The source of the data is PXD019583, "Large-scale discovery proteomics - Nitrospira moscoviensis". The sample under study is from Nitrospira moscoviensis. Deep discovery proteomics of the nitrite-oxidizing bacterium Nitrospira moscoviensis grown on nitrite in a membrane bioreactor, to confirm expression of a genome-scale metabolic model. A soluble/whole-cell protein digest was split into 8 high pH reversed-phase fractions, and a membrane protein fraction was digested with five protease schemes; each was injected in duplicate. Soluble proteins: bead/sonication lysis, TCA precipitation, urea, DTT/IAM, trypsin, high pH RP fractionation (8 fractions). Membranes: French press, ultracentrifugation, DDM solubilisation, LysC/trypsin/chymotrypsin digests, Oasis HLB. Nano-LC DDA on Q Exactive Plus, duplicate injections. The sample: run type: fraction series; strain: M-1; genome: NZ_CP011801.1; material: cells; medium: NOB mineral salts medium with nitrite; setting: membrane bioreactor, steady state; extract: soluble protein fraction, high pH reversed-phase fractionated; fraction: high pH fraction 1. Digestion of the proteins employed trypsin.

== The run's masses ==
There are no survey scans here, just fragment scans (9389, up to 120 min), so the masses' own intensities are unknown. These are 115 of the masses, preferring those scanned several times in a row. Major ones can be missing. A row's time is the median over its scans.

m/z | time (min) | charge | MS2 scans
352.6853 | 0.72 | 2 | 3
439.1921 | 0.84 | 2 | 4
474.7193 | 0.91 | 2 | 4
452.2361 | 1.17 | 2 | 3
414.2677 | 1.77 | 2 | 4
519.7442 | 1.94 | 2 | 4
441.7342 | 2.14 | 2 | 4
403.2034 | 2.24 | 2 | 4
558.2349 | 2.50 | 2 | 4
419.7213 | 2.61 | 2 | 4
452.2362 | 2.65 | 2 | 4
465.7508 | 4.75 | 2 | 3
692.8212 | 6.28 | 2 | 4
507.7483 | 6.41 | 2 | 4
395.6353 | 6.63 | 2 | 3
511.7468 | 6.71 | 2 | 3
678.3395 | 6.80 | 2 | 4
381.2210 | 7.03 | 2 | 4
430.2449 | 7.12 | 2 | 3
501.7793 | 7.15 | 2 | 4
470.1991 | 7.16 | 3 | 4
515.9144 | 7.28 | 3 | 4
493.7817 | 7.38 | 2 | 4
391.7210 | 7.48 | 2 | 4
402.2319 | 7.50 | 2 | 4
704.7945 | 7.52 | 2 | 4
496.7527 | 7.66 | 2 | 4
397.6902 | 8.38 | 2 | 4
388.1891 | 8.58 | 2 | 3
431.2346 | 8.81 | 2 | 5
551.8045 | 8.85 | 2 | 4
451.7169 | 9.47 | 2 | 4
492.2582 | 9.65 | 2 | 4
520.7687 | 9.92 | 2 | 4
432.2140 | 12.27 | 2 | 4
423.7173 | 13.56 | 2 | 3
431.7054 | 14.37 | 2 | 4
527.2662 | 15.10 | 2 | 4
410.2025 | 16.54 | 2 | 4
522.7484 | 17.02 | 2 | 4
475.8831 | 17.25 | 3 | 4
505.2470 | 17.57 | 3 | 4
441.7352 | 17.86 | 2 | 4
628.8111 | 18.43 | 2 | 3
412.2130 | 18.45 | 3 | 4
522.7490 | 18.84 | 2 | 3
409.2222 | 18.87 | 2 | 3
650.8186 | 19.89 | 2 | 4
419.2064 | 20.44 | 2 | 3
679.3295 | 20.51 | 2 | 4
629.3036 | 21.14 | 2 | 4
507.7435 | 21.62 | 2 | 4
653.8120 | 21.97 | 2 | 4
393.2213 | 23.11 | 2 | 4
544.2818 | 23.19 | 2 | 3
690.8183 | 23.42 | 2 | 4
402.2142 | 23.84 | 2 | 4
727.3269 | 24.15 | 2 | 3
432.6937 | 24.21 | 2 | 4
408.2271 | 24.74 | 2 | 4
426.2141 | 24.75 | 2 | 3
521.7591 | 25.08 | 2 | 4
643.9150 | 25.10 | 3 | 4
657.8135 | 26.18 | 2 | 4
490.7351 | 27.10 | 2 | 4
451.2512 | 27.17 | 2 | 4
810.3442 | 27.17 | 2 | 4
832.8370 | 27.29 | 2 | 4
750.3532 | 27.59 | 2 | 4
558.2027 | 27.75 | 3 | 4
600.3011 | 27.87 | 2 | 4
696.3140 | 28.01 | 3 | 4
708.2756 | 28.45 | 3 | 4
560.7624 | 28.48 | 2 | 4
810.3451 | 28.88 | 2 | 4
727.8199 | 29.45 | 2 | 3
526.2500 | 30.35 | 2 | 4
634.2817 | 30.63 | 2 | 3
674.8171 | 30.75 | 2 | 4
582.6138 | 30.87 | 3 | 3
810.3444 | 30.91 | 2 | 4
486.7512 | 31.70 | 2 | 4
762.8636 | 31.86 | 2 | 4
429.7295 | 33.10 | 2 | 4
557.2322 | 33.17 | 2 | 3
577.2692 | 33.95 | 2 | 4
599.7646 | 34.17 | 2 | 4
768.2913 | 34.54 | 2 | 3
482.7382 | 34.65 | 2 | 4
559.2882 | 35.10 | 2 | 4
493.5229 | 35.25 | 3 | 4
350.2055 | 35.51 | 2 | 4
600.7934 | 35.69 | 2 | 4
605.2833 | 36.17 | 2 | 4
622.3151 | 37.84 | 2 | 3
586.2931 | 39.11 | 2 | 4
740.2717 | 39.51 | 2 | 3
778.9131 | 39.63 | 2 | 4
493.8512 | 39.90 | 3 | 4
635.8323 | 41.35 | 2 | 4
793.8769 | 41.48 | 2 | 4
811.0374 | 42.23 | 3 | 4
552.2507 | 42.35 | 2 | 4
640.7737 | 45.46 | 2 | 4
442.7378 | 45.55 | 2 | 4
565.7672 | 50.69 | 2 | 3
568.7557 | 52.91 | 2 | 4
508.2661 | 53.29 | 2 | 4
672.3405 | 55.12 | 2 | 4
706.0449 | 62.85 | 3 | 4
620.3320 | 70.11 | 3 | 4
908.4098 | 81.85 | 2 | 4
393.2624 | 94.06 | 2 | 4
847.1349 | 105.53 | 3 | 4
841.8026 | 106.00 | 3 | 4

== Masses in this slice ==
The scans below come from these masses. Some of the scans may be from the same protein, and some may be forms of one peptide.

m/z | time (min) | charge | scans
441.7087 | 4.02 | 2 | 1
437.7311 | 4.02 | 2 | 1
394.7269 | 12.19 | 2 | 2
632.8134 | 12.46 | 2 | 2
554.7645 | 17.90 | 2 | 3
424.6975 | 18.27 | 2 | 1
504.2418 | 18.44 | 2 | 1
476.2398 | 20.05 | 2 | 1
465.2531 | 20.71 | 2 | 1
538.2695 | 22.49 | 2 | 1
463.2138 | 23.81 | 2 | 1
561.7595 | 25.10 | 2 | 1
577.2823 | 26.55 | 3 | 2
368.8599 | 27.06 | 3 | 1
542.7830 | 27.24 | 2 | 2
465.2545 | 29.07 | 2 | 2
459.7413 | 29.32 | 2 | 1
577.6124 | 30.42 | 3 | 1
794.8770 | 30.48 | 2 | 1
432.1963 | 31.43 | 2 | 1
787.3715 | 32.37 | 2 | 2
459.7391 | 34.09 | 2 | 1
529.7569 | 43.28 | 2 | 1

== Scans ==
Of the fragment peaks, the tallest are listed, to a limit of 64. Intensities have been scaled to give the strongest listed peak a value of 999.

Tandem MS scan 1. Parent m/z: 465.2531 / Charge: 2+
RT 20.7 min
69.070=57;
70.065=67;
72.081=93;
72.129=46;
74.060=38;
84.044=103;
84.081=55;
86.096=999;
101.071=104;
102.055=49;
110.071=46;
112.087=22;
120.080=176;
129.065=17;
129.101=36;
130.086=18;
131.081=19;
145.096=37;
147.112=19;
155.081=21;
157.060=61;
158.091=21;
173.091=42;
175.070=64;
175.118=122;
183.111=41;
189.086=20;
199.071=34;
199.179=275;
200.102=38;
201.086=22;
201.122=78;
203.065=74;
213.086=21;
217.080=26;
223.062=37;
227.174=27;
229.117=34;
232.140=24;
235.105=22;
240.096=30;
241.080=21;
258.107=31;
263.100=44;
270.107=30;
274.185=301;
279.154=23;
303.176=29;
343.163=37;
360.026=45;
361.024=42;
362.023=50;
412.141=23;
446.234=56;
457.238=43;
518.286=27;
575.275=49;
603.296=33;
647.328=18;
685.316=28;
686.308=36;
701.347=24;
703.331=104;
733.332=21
Annotated peaks:
y1: 175.118
y2: 274.185
y4: 446.234
y5: 575.275
y6: 703.331
b2: 227.174
y1-NH3: 158.091
y6-H2O: 685.316
y6-NH3: 686.308
y6-H2O²⁺: 343.163
a2: 199.179
internal-QE-H2O: 240.096
internal-QE: 258.107
imm. V: 72.081
imm. E-H2O: 84.044
imm. L/I: 86.096
imm. Q: 101.071
imm. E: 102.055
imm. R-NH3: 112.087
Call: LIQEGDVR (80%) or something unlisted (20%)

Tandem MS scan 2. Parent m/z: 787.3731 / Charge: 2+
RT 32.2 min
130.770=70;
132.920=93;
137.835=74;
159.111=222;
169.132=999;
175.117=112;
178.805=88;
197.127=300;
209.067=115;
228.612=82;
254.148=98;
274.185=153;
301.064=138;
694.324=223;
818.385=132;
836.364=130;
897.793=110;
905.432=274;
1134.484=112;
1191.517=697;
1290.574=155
Annotated peaks:
y1: 175.117
y2: 274.185
y7: 818.385
y8: 905.432
y10: 1134.484
y11: 1191.517
y12: 1290.574
y13²⁺: 694.324
a2: 159.111
internal-VP-CO: 169.132
internal-VP: 197.127
internal-PVG: 254.148
Call: SVPVGNDSSDNVEVR (99%)

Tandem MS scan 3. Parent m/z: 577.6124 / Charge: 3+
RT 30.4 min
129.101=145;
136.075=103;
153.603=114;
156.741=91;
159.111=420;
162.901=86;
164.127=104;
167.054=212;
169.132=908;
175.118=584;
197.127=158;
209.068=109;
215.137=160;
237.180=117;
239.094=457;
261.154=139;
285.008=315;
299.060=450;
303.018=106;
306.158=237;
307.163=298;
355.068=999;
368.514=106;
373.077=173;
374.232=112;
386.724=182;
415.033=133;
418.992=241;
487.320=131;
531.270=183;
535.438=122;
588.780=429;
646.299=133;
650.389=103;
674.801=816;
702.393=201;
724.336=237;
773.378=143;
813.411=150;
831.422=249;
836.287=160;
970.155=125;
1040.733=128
Annotated peaks:
y1: 175.118
y6²⁺: 386.724
y9²⁺: 531.270
y10²⁺: 588.780
y11²⁺: 646.299
y12²⁺: 674.801
y13²⁺: 724.336
a2: 159.111
Call: SVPVGN[Deamidated]DSSDNVEVRR (90%)

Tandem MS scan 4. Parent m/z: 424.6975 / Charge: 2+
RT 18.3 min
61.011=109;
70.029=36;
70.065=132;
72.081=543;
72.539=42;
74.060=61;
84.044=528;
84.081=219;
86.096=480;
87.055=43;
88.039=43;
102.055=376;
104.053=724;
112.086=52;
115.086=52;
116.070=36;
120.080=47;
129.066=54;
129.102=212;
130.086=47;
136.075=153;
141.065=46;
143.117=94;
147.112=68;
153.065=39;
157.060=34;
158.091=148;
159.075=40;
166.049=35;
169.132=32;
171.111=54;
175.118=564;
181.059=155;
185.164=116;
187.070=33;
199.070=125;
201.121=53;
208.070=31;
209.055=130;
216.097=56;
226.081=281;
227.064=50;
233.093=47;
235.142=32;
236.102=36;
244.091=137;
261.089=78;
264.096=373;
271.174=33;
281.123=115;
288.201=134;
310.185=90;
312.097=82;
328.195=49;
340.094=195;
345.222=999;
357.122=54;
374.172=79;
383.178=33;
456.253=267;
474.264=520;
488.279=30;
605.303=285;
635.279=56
Annotated peaks:
y1: 175.118
y2: 288.201
y3: 345.222
y4: 474.264
y5: 605.303
b2: 244.091
y1-NH3: 158.091
y2-NH3: 271.174
y3-NH3: 328.195
y4-H2O: 456.253
b2-H2O: 226.081
b2-NH3: 227.064
b3-H2O: 357.122
a1: 102.055
a2: 216.097
internal-GL-CO: 143.117
internal-EG-CO: 159.075
internal-GL: 171.111
internal-EG: 187.070
internal-ME-CO: 233.093
internal-ME: 261.089
imm. E-H2O: 84.044
imm. L/I: 86.096
imm. N: 87.055
imm. M: 104.053
imm. R-NH3: 112.086
Call: ENMEGLR (99%)

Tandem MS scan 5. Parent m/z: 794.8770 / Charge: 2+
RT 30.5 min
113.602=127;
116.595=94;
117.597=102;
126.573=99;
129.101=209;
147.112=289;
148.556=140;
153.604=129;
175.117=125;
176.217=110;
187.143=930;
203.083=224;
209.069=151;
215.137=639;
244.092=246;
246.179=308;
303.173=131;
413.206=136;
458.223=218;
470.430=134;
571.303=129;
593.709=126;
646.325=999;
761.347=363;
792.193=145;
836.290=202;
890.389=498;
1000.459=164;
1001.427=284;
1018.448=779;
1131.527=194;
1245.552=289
Annotated peaks:
y1: 175.117
y2: 303.173
y6: 646.325
y7: 761.347
y8: 890.389
y9: 1018.448
y10: 1131.527
y11: 1245.552
b2: 215.137
b4: 458.223
b5: 571.303
b9: 1000.459
y9-NH3: 1001.427
a2: 187.143
internal-EN: 244.092
Call: TLENIQEDGSAQQR (99%)

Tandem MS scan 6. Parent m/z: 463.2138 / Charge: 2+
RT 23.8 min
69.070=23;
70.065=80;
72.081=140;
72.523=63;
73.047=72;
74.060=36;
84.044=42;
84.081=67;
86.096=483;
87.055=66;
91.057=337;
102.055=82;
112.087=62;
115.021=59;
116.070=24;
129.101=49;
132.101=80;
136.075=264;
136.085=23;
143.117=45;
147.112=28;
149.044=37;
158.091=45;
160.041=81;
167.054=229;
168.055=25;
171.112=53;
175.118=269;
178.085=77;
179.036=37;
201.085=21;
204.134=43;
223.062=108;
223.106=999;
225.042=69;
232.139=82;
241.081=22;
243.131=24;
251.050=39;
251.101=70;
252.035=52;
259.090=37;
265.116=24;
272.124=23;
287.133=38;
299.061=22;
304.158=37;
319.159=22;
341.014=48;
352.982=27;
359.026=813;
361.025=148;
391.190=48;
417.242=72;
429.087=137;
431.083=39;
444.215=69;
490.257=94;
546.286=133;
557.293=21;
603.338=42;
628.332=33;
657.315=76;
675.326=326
Annotated peaks:
y1: 175.118
y2: 304.158
y3: 417.242
y4: 546.286
y5: 675.326
b2: 251.101
y1-NH3: 158.091
y2-NH3: 287.133
y5-H2O: 657.315
a2: 223.106
internal-EE-H2O: 241.081
internal-EL: 243.131
internal-EE: 259.090
imm. E-H2O: 84.044
imm. L/I: 86.096
imm. E: 102.055
imm. R-NH3: 112.087
imm. Y: 136.075
Call: SYEELER (98%)

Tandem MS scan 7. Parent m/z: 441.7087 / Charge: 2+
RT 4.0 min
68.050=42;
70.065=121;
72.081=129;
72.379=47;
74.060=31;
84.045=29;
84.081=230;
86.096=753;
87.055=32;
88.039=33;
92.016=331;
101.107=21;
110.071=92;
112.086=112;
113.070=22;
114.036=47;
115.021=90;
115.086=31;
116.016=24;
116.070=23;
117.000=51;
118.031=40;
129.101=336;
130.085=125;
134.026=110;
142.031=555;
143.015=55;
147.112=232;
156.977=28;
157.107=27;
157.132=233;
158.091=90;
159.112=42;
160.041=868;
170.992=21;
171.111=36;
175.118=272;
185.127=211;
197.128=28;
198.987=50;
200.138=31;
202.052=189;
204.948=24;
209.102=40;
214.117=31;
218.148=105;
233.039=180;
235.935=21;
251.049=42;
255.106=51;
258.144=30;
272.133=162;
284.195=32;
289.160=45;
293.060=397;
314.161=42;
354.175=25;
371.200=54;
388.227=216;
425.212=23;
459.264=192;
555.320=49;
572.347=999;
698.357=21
Annotated peaks: nothing assigned
Call: no peptide assigned

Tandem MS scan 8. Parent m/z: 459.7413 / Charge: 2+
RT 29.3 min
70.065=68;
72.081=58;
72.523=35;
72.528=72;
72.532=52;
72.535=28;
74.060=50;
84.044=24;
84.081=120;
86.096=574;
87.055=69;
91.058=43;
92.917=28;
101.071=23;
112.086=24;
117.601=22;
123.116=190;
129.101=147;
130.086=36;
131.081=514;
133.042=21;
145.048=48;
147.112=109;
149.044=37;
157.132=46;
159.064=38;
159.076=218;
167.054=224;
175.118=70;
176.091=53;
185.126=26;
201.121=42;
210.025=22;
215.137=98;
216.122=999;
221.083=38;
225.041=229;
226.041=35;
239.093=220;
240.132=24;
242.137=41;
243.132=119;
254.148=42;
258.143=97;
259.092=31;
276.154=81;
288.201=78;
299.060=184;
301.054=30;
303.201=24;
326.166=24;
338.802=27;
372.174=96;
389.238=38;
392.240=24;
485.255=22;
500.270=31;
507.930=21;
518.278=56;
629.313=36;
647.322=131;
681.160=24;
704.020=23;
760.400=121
Annotated peaks:
y1: 147.112
y2: 276.154
y3: 389.238
y4: 518.278
y5: 647.322
y6: 760.400
b2: 159.076
y1-H2O: 129.101
y1-NH3: 130.086
y2-H2O: 258.143
y4-H2O: 500.270
y5-H2O: 629.313
b3-H2O: 254.148
a2: 131.081
internal-LEE: 372.174
internal-LEEI: 485.255
imm. E-H2O: 84.044
imm. K-NH3: 84.081
imm. L/I: 86.096
Call: SALEEIEK (99%)

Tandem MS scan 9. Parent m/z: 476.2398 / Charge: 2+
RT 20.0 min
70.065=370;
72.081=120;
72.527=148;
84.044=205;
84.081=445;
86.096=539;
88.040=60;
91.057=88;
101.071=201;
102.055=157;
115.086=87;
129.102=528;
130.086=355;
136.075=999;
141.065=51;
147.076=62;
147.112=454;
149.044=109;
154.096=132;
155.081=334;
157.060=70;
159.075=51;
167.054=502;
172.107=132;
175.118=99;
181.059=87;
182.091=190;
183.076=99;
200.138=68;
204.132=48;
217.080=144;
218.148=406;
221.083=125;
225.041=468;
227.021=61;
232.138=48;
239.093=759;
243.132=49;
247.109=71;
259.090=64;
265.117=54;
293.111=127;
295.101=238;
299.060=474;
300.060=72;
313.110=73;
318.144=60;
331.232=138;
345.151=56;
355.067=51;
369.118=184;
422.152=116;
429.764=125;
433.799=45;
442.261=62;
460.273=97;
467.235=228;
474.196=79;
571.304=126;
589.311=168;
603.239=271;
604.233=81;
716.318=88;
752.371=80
Annotated peaks:
y1: 147.112
y2: 218.148
y3: 331.232
y4: 460.273
y5: 589.311
y6: 752.371
y1-H2O: 129.102
y1-NH3: 130.086
y2-H2O: 200.138
y4-H2O: 442.261
y5-H2O: 571.304
b2-H2O: 182.091
b2-NH3: 183.076
b3-H2O: 345.151
b4-H2O: 474.196
b5-H2O: 603.239
b6-H2O: 716.318
a1: 101.071
a2: 172.107
precursor-H2O²⁺: 467.235
internal-EI: 243.132
internal-EE: 259.090
internal-YE-CO: 265.117
internal-YE: 293.111
internal-YEE: 422.152
imm. E-H2O: 84.044
imm. K-NH3: 84.081
imm. L/I: 86.096
imm. E: 102.055
imm. Y: 136.075
Call: QAYEEIAK (99%)

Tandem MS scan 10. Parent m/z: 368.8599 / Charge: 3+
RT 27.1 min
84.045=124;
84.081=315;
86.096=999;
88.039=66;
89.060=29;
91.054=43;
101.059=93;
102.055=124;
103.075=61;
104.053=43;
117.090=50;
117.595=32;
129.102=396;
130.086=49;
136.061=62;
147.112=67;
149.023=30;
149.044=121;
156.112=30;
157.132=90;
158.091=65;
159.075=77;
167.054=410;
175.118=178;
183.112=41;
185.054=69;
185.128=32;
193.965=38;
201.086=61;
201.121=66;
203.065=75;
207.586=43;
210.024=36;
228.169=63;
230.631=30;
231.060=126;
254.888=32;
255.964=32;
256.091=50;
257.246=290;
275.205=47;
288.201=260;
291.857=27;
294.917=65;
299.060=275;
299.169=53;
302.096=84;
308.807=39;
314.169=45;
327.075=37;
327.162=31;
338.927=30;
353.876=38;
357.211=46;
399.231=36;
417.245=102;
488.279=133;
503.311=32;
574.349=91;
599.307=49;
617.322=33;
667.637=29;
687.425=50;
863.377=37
Annotated peaks:
y1: 175.118
y2: 288.201
y3: 417.245
y4: 488.279
y5: 617.322
b3: 357.211
y1-NH3: 158.091
y3-H2O: 399.231
y5-H2O: 599.307
internal-AEL: 314.169
imm. E-H2O: 84.045
imm. K-NH3: 84.081
imm. L/I: 86.096
imm. D: 88.039
imm. E: 102.055
imm. M: 104.053
Call: IKDMEAELR (99%)

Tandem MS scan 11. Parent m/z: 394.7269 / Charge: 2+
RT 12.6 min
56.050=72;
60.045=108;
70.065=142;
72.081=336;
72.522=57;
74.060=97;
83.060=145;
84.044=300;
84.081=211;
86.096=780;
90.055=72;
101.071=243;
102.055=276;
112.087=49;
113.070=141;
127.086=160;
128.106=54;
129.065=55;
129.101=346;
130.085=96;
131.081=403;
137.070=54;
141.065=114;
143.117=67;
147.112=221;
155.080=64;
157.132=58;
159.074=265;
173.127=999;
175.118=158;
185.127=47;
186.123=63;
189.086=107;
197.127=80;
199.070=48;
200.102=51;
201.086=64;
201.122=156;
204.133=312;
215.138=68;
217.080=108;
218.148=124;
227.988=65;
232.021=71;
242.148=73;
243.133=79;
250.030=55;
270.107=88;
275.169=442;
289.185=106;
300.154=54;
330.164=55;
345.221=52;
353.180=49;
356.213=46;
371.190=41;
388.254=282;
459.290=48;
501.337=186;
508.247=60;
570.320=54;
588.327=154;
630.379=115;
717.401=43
Annotated peaks:
y1: 147.112
y2: 204.133
y3: 275.169
y4: 388.254
y5: 501.337
y6: 630.379
y7: 717.401
b2: 159.074
y1-H2O: 129.101
y1-NH3: 130.085
y2-H2O: 186.123
b2-H2O: 141.065
b3-H2O: 270.107
a2: 131.081
internal-LAG: 242.148
internal-SEI: 330.164
internal-EIL: 356.213
imm. S: 60.045
imm. E-H2O: 84.044
imm. K-NH3: 84.081
imm. L/I: 86.096
imm. E: 102.055
Call: ASEILAGK (99%)

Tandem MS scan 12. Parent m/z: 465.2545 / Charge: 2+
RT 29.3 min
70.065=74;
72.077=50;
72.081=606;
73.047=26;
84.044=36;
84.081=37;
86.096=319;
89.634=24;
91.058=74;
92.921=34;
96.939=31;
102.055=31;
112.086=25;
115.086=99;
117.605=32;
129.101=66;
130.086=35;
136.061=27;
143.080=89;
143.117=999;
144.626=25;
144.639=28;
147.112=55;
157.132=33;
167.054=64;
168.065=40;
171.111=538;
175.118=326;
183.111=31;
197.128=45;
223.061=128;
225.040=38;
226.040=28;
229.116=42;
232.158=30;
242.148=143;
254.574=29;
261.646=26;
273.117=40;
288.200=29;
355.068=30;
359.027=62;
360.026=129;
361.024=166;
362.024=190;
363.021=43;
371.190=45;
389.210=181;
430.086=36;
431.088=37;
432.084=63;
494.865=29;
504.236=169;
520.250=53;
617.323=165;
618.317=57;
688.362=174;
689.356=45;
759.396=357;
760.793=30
Annotated peaks:
y1: 175.118
y3: 389.210
y4: 504.236
y5: 617.323
y6: 688.362
y7: 759.396
b2: 171.111
b3: 242.148
y2-NH3: 273.117
y7-H2O²⁺: 371.190
a2: 143.117
internal-AA-CO: 115.086
internal-AA: 143.080
internal-LD: 229.116
imm. V: 72.081
imm. L/I: 86.096
imm. R-NH3: 112.086
Call: AVAALDVDR (99%)

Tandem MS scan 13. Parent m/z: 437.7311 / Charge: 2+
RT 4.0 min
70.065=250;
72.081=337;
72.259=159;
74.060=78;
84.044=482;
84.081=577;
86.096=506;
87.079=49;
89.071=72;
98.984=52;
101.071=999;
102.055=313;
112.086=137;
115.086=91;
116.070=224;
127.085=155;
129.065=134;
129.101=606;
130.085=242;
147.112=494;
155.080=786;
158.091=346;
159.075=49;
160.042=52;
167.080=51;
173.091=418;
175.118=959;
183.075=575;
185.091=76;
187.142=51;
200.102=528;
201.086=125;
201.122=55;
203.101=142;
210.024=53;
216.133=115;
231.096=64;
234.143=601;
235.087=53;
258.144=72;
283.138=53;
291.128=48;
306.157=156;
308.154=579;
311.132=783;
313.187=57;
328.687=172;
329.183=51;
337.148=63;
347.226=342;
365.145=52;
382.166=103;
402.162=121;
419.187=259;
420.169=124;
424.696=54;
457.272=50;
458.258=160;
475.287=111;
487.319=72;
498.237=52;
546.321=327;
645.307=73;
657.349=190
Annotated peaks:
y1: 147.112
y2: 234.143
y3: 347.226
y4: 475.287
y5: 546.321
b2: 201.086
y1-H2O: 129.101
y1-NH3: 130.085
y2-H2O: 216.133
y4-H2O: 457.272
y4-NH3: 458.258
y6-NH3: 657.349
y6-H2O²⁺: 328.687
y6-NH3²⁺: 329.183
b2-H2O: 183.075
b3-H2O: 311.132
b4-H2O: 382.166
a1: 102.055
a2: 173.091
internal-AQL: 313.187
imm. E-H2O: 84.044
imm. K-NH3: 84.081
imm. L/I: 86.096
imm. Q: 101.071
Call: EAQAQLSK (99%)

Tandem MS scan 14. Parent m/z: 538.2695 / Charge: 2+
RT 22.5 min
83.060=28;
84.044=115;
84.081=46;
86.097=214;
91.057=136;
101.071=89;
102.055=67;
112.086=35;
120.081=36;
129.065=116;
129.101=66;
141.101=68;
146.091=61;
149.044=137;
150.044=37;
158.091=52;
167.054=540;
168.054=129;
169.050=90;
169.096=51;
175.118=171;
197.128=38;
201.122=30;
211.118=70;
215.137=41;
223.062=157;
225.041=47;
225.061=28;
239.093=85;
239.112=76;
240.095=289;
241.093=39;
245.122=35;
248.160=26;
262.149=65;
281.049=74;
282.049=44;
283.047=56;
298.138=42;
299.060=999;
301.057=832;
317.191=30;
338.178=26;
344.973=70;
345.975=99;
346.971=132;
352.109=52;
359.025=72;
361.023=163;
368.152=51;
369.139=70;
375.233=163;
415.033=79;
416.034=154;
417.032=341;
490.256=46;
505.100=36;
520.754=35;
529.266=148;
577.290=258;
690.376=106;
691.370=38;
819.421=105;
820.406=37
Annotated peaks:
y1: 175.118
y2: 262.149
y3: 375.233
y4: 490.256
y5: 577.290
y6: 690.376
y7: 819.421
y1-NH3: 158.091
y2-NH3: 245.122
b2-H2O: 239.112
b2-NH3: 240.095
b3-H2O: 368.152
b3-NH3: 369.139
a1: 101.071
precursor-H2O²⁺: 529.266
imm. E-H2O: 84.044
imm. L/I: 86.097
imm. E: 102.055
imm. R-NH3: 112.086
Call: QQEISDISR (99%)

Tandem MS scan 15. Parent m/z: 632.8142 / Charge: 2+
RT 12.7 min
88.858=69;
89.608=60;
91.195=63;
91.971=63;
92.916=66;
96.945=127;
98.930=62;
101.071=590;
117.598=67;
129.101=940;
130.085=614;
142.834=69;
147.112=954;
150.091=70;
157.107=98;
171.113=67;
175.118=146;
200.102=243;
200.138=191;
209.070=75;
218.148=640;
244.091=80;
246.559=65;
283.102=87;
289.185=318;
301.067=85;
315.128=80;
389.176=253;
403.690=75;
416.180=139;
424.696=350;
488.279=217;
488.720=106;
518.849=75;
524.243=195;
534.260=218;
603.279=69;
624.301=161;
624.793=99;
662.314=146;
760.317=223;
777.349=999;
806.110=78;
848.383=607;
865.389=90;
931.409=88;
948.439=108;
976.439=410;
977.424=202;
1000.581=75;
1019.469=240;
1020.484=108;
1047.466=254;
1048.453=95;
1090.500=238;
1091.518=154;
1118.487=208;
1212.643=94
Annotated peaks:
y1: 147.112
y2: 218.148
y3: 289.185
y5: 488.279
b4: 534.260
b5: 662.314
b6: 777.349
b6²⁺: 389.176
b7: 848.383
b7²⁺: 424.696
b8: 976.439
b8²⁺: 488.720
b9: 1047.466
b9²⁺: 524.243
y1-H2O: 129.101
y1-NH3: 130.085
y2-H2O: 200.138
y10-H2O: 1090.500
b6-NH3: 760.317
b7-NH3²⁺: 416.180
a8: 948.439
precursor-NH3²⁺: 624.301
internal-AQ: 200.102
internal-QD: 244.091
internal-QDA: 315.128
imm. Q: 101.071
Call: RFTEQDAQAAK (99%)

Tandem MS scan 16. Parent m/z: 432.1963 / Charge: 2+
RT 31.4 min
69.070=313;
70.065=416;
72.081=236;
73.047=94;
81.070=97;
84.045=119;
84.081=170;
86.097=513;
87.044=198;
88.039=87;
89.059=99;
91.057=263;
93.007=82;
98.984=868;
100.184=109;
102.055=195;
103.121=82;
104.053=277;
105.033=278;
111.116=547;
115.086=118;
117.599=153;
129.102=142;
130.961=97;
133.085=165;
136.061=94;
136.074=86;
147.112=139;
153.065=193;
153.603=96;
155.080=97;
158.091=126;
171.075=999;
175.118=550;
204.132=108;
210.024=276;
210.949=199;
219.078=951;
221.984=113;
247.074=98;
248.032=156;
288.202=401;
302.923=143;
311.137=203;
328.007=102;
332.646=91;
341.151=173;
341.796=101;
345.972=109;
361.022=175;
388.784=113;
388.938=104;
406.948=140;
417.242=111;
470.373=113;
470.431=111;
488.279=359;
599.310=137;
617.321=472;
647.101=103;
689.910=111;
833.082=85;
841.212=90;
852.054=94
Compared with scan 10, the neutral mass is about 241.18 Da lighter. The peaks in common include that scan's y1, y2, y3, y4 and y5.
Annotated peaks:
y1: 175.118
y2: 288.202
y3: 417.242
y4: 488.279
y5: 617.321
b2: 247.074
y1-NH3: 158.091
y5-H2O: 599.310
a1: 88.039
a2: 219.078
imm. E-H2O: 84.045
imm. L/I: 86.097
imm. E: 102.055
imm. M: 104.053
Call: DMEAELR (99%)

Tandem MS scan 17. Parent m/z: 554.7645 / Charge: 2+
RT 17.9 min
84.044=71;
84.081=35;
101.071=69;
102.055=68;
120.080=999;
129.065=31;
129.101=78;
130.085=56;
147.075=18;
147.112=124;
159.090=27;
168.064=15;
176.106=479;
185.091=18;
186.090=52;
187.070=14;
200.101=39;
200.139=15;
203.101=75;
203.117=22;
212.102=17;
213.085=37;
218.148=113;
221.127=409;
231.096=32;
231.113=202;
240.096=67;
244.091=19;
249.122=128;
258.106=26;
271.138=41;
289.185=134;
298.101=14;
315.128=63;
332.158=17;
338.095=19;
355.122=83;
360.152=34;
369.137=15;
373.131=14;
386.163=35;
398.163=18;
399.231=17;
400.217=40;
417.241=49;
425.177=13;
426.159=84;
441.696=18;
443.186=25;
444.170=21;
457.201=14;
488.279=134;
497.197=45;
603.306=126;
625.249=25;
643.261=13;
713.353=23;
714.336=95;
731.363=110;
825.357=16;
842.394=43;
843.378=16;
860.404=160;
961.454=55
Compared with scan 15, this peptide measures about 156.10 Da lighter. Recurring here: scan 15's y1, y2, y3 and y5.
Annotated peaks:
y1: 147.112
y2: 218.148
y3: 289.185
y4: 417.241
y5: 488.279
y6: 603.306
y7: 731.363
y8: 860.404
y9: 961.454
b2: 249.122
y1-H2O: 129.101
y1-NH3: 130.085
y2-H2O: 200.139
y4-H2O: 399.231
y4-NH3: 400.217
y7-H2O: 713.353
y7-NH3: 714.336
y8-H2O: 842.394
y8-NH3: 843.378
b2-H2O: 231.113
b3-H2O: 360.152
a2: 221.127
internal-DA: 187.070
internal-AQ: 200.101
internal-TE-CO: 203.101
internal-TE-H2O: 213.085
internal-TE: 231.096
internal-EQ-H2O: 240.096
internal-QD: 244.091
internal-EQ: 258.106
internal-AQA: 271.138
internal-QDA: 315.128
internal-EQD-H2O: 355.122
internal-EQD: 373.131
internal-DAQA: 386.163
internal-QDAQ: 443.186
internal-EQDA: 444.170
imm. E-H2O: 84.044
imm. K-NH3: 84.081
imm. Q: 101.071
imm. E: 102.055
imm. F: 120.080
Call: FTEQDAQAAK (99%)

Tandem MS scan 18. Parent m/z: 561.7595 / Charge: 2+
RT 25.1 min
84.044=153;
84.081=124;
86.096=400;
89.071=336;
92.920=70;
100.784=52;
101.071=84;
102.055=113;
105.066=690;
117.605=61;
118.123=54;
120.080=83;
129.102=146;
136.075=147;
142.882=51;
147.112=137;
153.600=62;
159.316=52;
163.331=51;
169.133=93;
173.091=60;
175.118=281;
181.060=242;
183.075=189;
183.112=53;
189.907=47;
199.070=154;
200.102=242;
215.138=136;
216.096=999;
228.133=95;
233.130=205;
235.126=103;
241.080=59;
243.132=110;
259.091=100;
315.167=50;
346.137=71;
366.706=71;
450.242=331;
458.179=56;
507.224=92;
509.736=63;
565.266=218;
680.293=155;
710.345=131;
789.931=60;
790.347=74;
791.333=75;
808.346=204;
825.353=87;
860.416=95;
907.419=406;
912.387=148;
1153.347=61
Annotated peaks:
y1: 175.118
y3: 450.242
y4: 565.266
y5: 680.293
y6: 808.346
y7: 907.419
b2: 216.096
b3: 315.167
y6-H2O: 790.347
y6-NH3: 791.333
y8-NH3²⁺: 509.736
b2-NH3: 199.070
imm. Q-NH3: 84.044
imm. Q: 101.071
imm. F: 120.080
Call: SQVQDDFQR (99%)

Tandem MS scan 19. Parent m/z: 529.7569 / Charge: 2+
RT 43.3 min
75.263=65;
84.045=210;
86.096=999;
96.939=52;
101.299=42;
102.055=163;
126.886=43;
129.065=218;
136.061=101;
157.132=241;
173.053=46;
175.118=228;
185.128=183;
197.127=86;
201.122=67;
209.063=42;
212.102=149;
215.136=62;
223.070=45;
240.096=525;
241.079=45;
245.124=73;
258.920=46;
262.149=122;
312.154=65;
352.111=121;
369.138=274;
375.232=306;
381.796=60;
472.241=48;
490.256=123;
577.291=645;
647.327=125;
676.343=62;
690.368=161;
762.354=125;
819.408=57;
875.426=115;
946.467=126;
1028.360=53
Against scan 14, the neutral mass is about 17.03 Da lighter. Shared peaks include scan 14's y1, y2, y3, y4, y5, y6 and y7.
Annotated peaks:
y1: 175.118
y2: 262.149
y3: 375.232
y4: 490.256
y5: 577.291
y6: 690.368
y7: 819.408
b2: 240.096
b3: 369.138
y2-NH3: 245.124
b2-NH3: 223.070
b3-NH3: 352.111
a1: 84.045
a2: 212.102
internal-IS: 201.122
imm. L/I: 86.096
imm. E: 102.055
Call: [Gln->pyro-Glu]-QQEISDISR (99%)

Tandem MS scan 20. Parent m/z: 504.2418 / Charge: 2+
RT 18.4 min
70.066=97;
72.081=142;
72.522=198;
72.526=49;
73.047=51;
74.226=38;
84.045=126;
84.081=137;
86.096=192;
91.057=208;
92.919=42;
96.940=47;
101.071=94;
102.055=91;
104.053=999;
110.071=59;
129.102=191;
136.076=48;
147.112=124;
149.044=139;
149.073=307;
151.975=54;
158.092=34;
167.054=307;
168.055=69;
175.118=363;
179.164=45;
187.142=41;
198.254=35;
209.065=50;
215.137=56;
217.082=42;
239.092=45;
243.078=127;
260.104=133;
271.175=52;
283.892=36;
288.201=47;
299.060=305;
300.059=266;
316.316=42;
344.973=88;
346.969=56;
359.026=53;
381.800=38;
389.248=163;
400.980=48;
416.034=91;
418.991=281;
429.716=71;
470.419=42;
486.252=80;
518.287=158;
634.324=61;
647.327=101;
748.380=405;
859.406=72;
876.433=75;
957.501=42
Annotated peaks:
y1: 175.118
y2: 288.201
y3: 389.248
y4: 518.287
y5: 647.327
y6: 748.380
y7: 876.433
b2: 260.104
y1-NH3: 158.092
y2-NH3: 271.175
y7-NH3: 859.406
y7-H2O²⁺: 429.716
b2-NH3: 243.078
internal-TL-CO: 187.142
internal-TL: 215.137
imm. E-H2O: 84.045
imm. L/I: 86.096
imm. Q: 101.071
imm. E: 102.055
imm. M: 104.053
Call: MQTEETLR (99%)

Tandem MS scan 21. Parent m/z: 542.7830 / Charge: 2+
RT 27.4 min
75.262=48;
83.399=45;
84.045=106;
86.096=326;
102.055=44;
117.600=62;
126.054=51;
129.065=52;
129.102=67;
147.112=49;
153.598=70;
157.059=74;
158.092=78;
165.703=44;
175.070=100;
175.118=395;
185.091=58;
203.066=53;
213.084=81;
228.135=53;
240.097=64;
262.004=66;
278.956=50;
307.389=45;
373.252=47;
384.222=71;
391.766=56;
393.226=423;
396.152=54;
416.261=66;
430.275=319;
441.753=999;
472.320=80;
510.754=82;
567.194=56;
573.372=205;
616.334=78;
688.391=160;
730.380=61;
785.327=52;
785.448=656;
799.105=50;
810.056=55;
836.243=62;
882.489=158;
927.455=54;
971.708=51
Annotated peaks:
y1: 175.118
y3: 373.252
y4: 472.320
y5: 573.372
y6: 688.391
y7: 785.448
y7²⁺: 393.226
y8: 882.489
y8²⁺: 441.753
b2: 203.066
y1-NH3: 158.092
y7-H2O²⁺: 384.222
a2: 175.070
internal-DP-CO: 185.091
internal-DP: 213.084
Call: SDPPDTVVVR (99%)

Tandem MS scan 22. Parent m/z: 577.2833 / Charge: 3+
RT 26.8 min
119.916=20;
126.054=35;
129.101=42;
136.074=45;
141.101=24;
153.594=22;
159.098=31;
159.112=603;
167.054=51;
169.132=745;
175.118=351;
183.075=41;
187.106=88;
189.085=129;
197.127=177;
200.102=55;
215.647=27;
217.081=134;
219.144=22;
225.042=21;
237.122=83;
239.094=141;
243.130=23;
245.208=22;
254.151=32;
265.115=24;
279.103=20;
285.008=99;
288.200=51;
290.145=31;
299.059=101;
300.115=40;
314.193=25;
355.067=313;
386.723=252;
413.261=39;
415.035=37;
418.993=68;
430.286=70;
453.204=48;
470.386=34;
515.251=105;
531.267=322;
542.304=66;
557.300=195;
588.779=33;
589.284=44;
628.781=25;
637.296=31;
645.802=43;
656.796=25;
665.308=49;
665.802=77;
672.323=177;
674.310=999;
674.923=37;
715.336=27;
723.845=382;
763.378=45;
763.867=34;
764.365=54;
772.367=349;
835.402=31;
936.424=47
Compared with scan 3, the neutral mass is about 0.99 Da lighter. Recurring here: scan 3's y1, y6²⁺, y9²⁺ and y10²⁺. Moved by the same mass, divided by the ion's charge: that scan's y11²⁺ to 645.802, y12²⁺ to 674.310, y13²⁺ to 723.845.
Annotated peaks:
y1: 175.118
y3: 430.286
y3²⁺: 215.647
y6²⁺: 386.723
y9²⁺: 531.267
y10²⁺: 588.779
y11²⁺: 645.802
y12²⁺: 674.310
y13²⁺: 723.845
y14²⁺: 772.367
y14³⁺: 515.251
b2: 187.106
y2-NH3: 314.193
y3-NH3: 413.261
y4-NH3: 542.304
y12-H2O²⁺: 665.308
y12-NH3²⁺: 665.802
y13-NH3²⁺: 715.336
a2: 159.112
internal-VP-CO: 169.132
internal-VP: 197.127
internal-PVG: 254.151
y10²⁺ iso1: 589.284
Call: SVPVGNDSSDNVEVRR (99%)

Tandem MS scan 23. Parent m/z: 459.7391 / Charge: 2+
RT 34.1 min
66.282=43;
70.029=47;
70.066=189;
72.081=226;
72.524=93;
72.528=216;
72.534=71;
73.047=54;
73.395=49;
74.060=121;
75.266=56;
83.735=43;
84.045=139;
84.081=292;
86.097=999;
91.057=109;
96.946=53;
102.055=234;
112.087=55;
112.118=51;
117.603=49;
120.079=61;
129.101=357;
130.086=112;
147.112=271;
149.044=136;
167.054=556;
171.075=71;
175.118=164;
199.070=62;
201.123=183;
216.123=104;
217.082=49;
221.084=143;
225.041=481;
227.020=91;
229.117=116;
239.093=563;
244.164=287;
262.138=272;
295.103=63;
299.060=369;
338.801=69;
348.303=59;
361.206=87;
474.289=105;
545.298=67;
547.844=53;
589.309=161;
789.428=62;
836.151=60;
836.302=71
Annotated peaks:
y1: 147.112
y2: 262.138
y3: 361.206
y4: 474.289
y5: 589.309
y7: 789.428
b2: 217.082
y1-H2O: 129.101
y1-NH3: 130.086
b2-H2O: 199.070
a1: 102.055
imm. V: 72.081
imm. E-H2O: 84.045
imm. K-NH3: 84.081
imm. L/I: 86.097
Call: ESLDLVDK (99%)

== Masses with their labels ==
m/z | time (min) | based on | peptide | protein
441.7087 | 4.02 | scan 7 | unlabelled | -
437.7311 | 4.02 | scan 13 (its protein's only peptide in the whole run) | EAQAQLSK | Antitoxin (A0A0K2GHG8) (rests on one peptide)
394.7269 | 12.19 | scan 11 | ASEILAGK | Putative transcription regulator with HTH domain (A0A0K2GIE3)
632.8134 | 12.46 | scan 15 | RFTEQDAQAAK | apgM
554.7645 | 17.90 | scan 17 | FTEQDAQAAK | apgM
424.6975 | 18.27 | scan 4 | ENMEGLR | serS
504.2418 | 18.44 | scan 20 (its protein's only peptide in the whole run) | MQTEETLR | Oxygen sensor histidine kinase NreB (A0A0K2GE79) (rests on one peptide)
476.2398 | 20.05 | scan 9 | QAYEEIAK | DUF1318 domain-containing protein (A0A0K2G9B1)
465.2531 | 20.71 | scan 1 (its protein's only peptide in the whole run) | LIQEGDVR (uncertain) | ribF, if the peptide is right (rests on one peptide)
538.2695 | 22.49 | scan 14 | QQEISDISR | dnaC
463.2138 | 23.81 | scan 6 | SYEELER | serS
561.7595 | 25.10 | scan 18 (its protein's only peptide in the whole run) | SQVQDDFQR | recQ (rests on one peptide)
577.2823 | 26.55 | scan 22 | SVPVGNDSSDNVEVRR | serS
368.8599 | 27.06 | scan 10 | IKDMEAELR | serS
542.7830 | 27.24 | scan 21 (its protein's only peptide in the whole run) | SDPPDTVVVR | Uncharacterized protein (A0A0K2GHC0) (rests on one peptide)
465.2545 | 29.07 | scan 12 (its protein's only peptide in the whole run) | AVAALDVDR | Putative 2-oxoglutarate-Fe(II) oxygenase superfamily (A0A0K2G7K3) (rests on one peptide)
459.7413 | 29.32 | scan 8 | SALEEIEK | Putative transcription regulator with HTH domain (A0A0K2GIE3)
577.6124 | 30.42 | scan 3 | SVPVGN[Deamidated]DSSDNVEVRR | serS
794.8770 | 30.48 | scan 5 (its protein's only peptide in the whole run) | TLENIQEDGSAQQR | Putative Wzy family polymerase, exosortase system type 1 associated (A0A0K2GFN4) (rests on one peptide)
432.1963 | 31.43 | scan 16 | DMEAELR | serS
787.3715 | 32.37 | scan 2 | SVPVGNDSSDNVEVR | serS
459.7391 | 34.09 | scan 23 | ESLDLVDK | dnaC
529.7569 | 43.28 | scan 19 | [Gln->pyro-Glu]-QQEISDISR | dnaC

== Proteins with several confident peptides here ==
- Scans 2, 3, 4, 6, 10, 16 and 22: 6 peptides of Serine--tRNA ligase (serS, A0A0K2GAW0). These scans cover residues 9-15, 82-90, 110-125 and 294-300 of its 428 residues.
- Scans 8 and 11: 2 peptides of Putative transcription regulator with HTH domain (NITMOv2_4357, A0A0K2GIE3). These scans cover residues 26-33 and 99-106 of its 413 residues.
- Scans 14, 19 and 23: 2 peptides of Replicative DNA helicase (dnaC, A0A0K2GGT0). These scans cover residues 189-196 and 356-364 of its 466 residues.
- Scans 15 and 17: 2 peptides of Putative 2,3-bisphosphoglycerate-independent phosphoglycerate mutase (apgM, A0A0K2GIS0). These scans cover residues 376-386 of its 403 residues.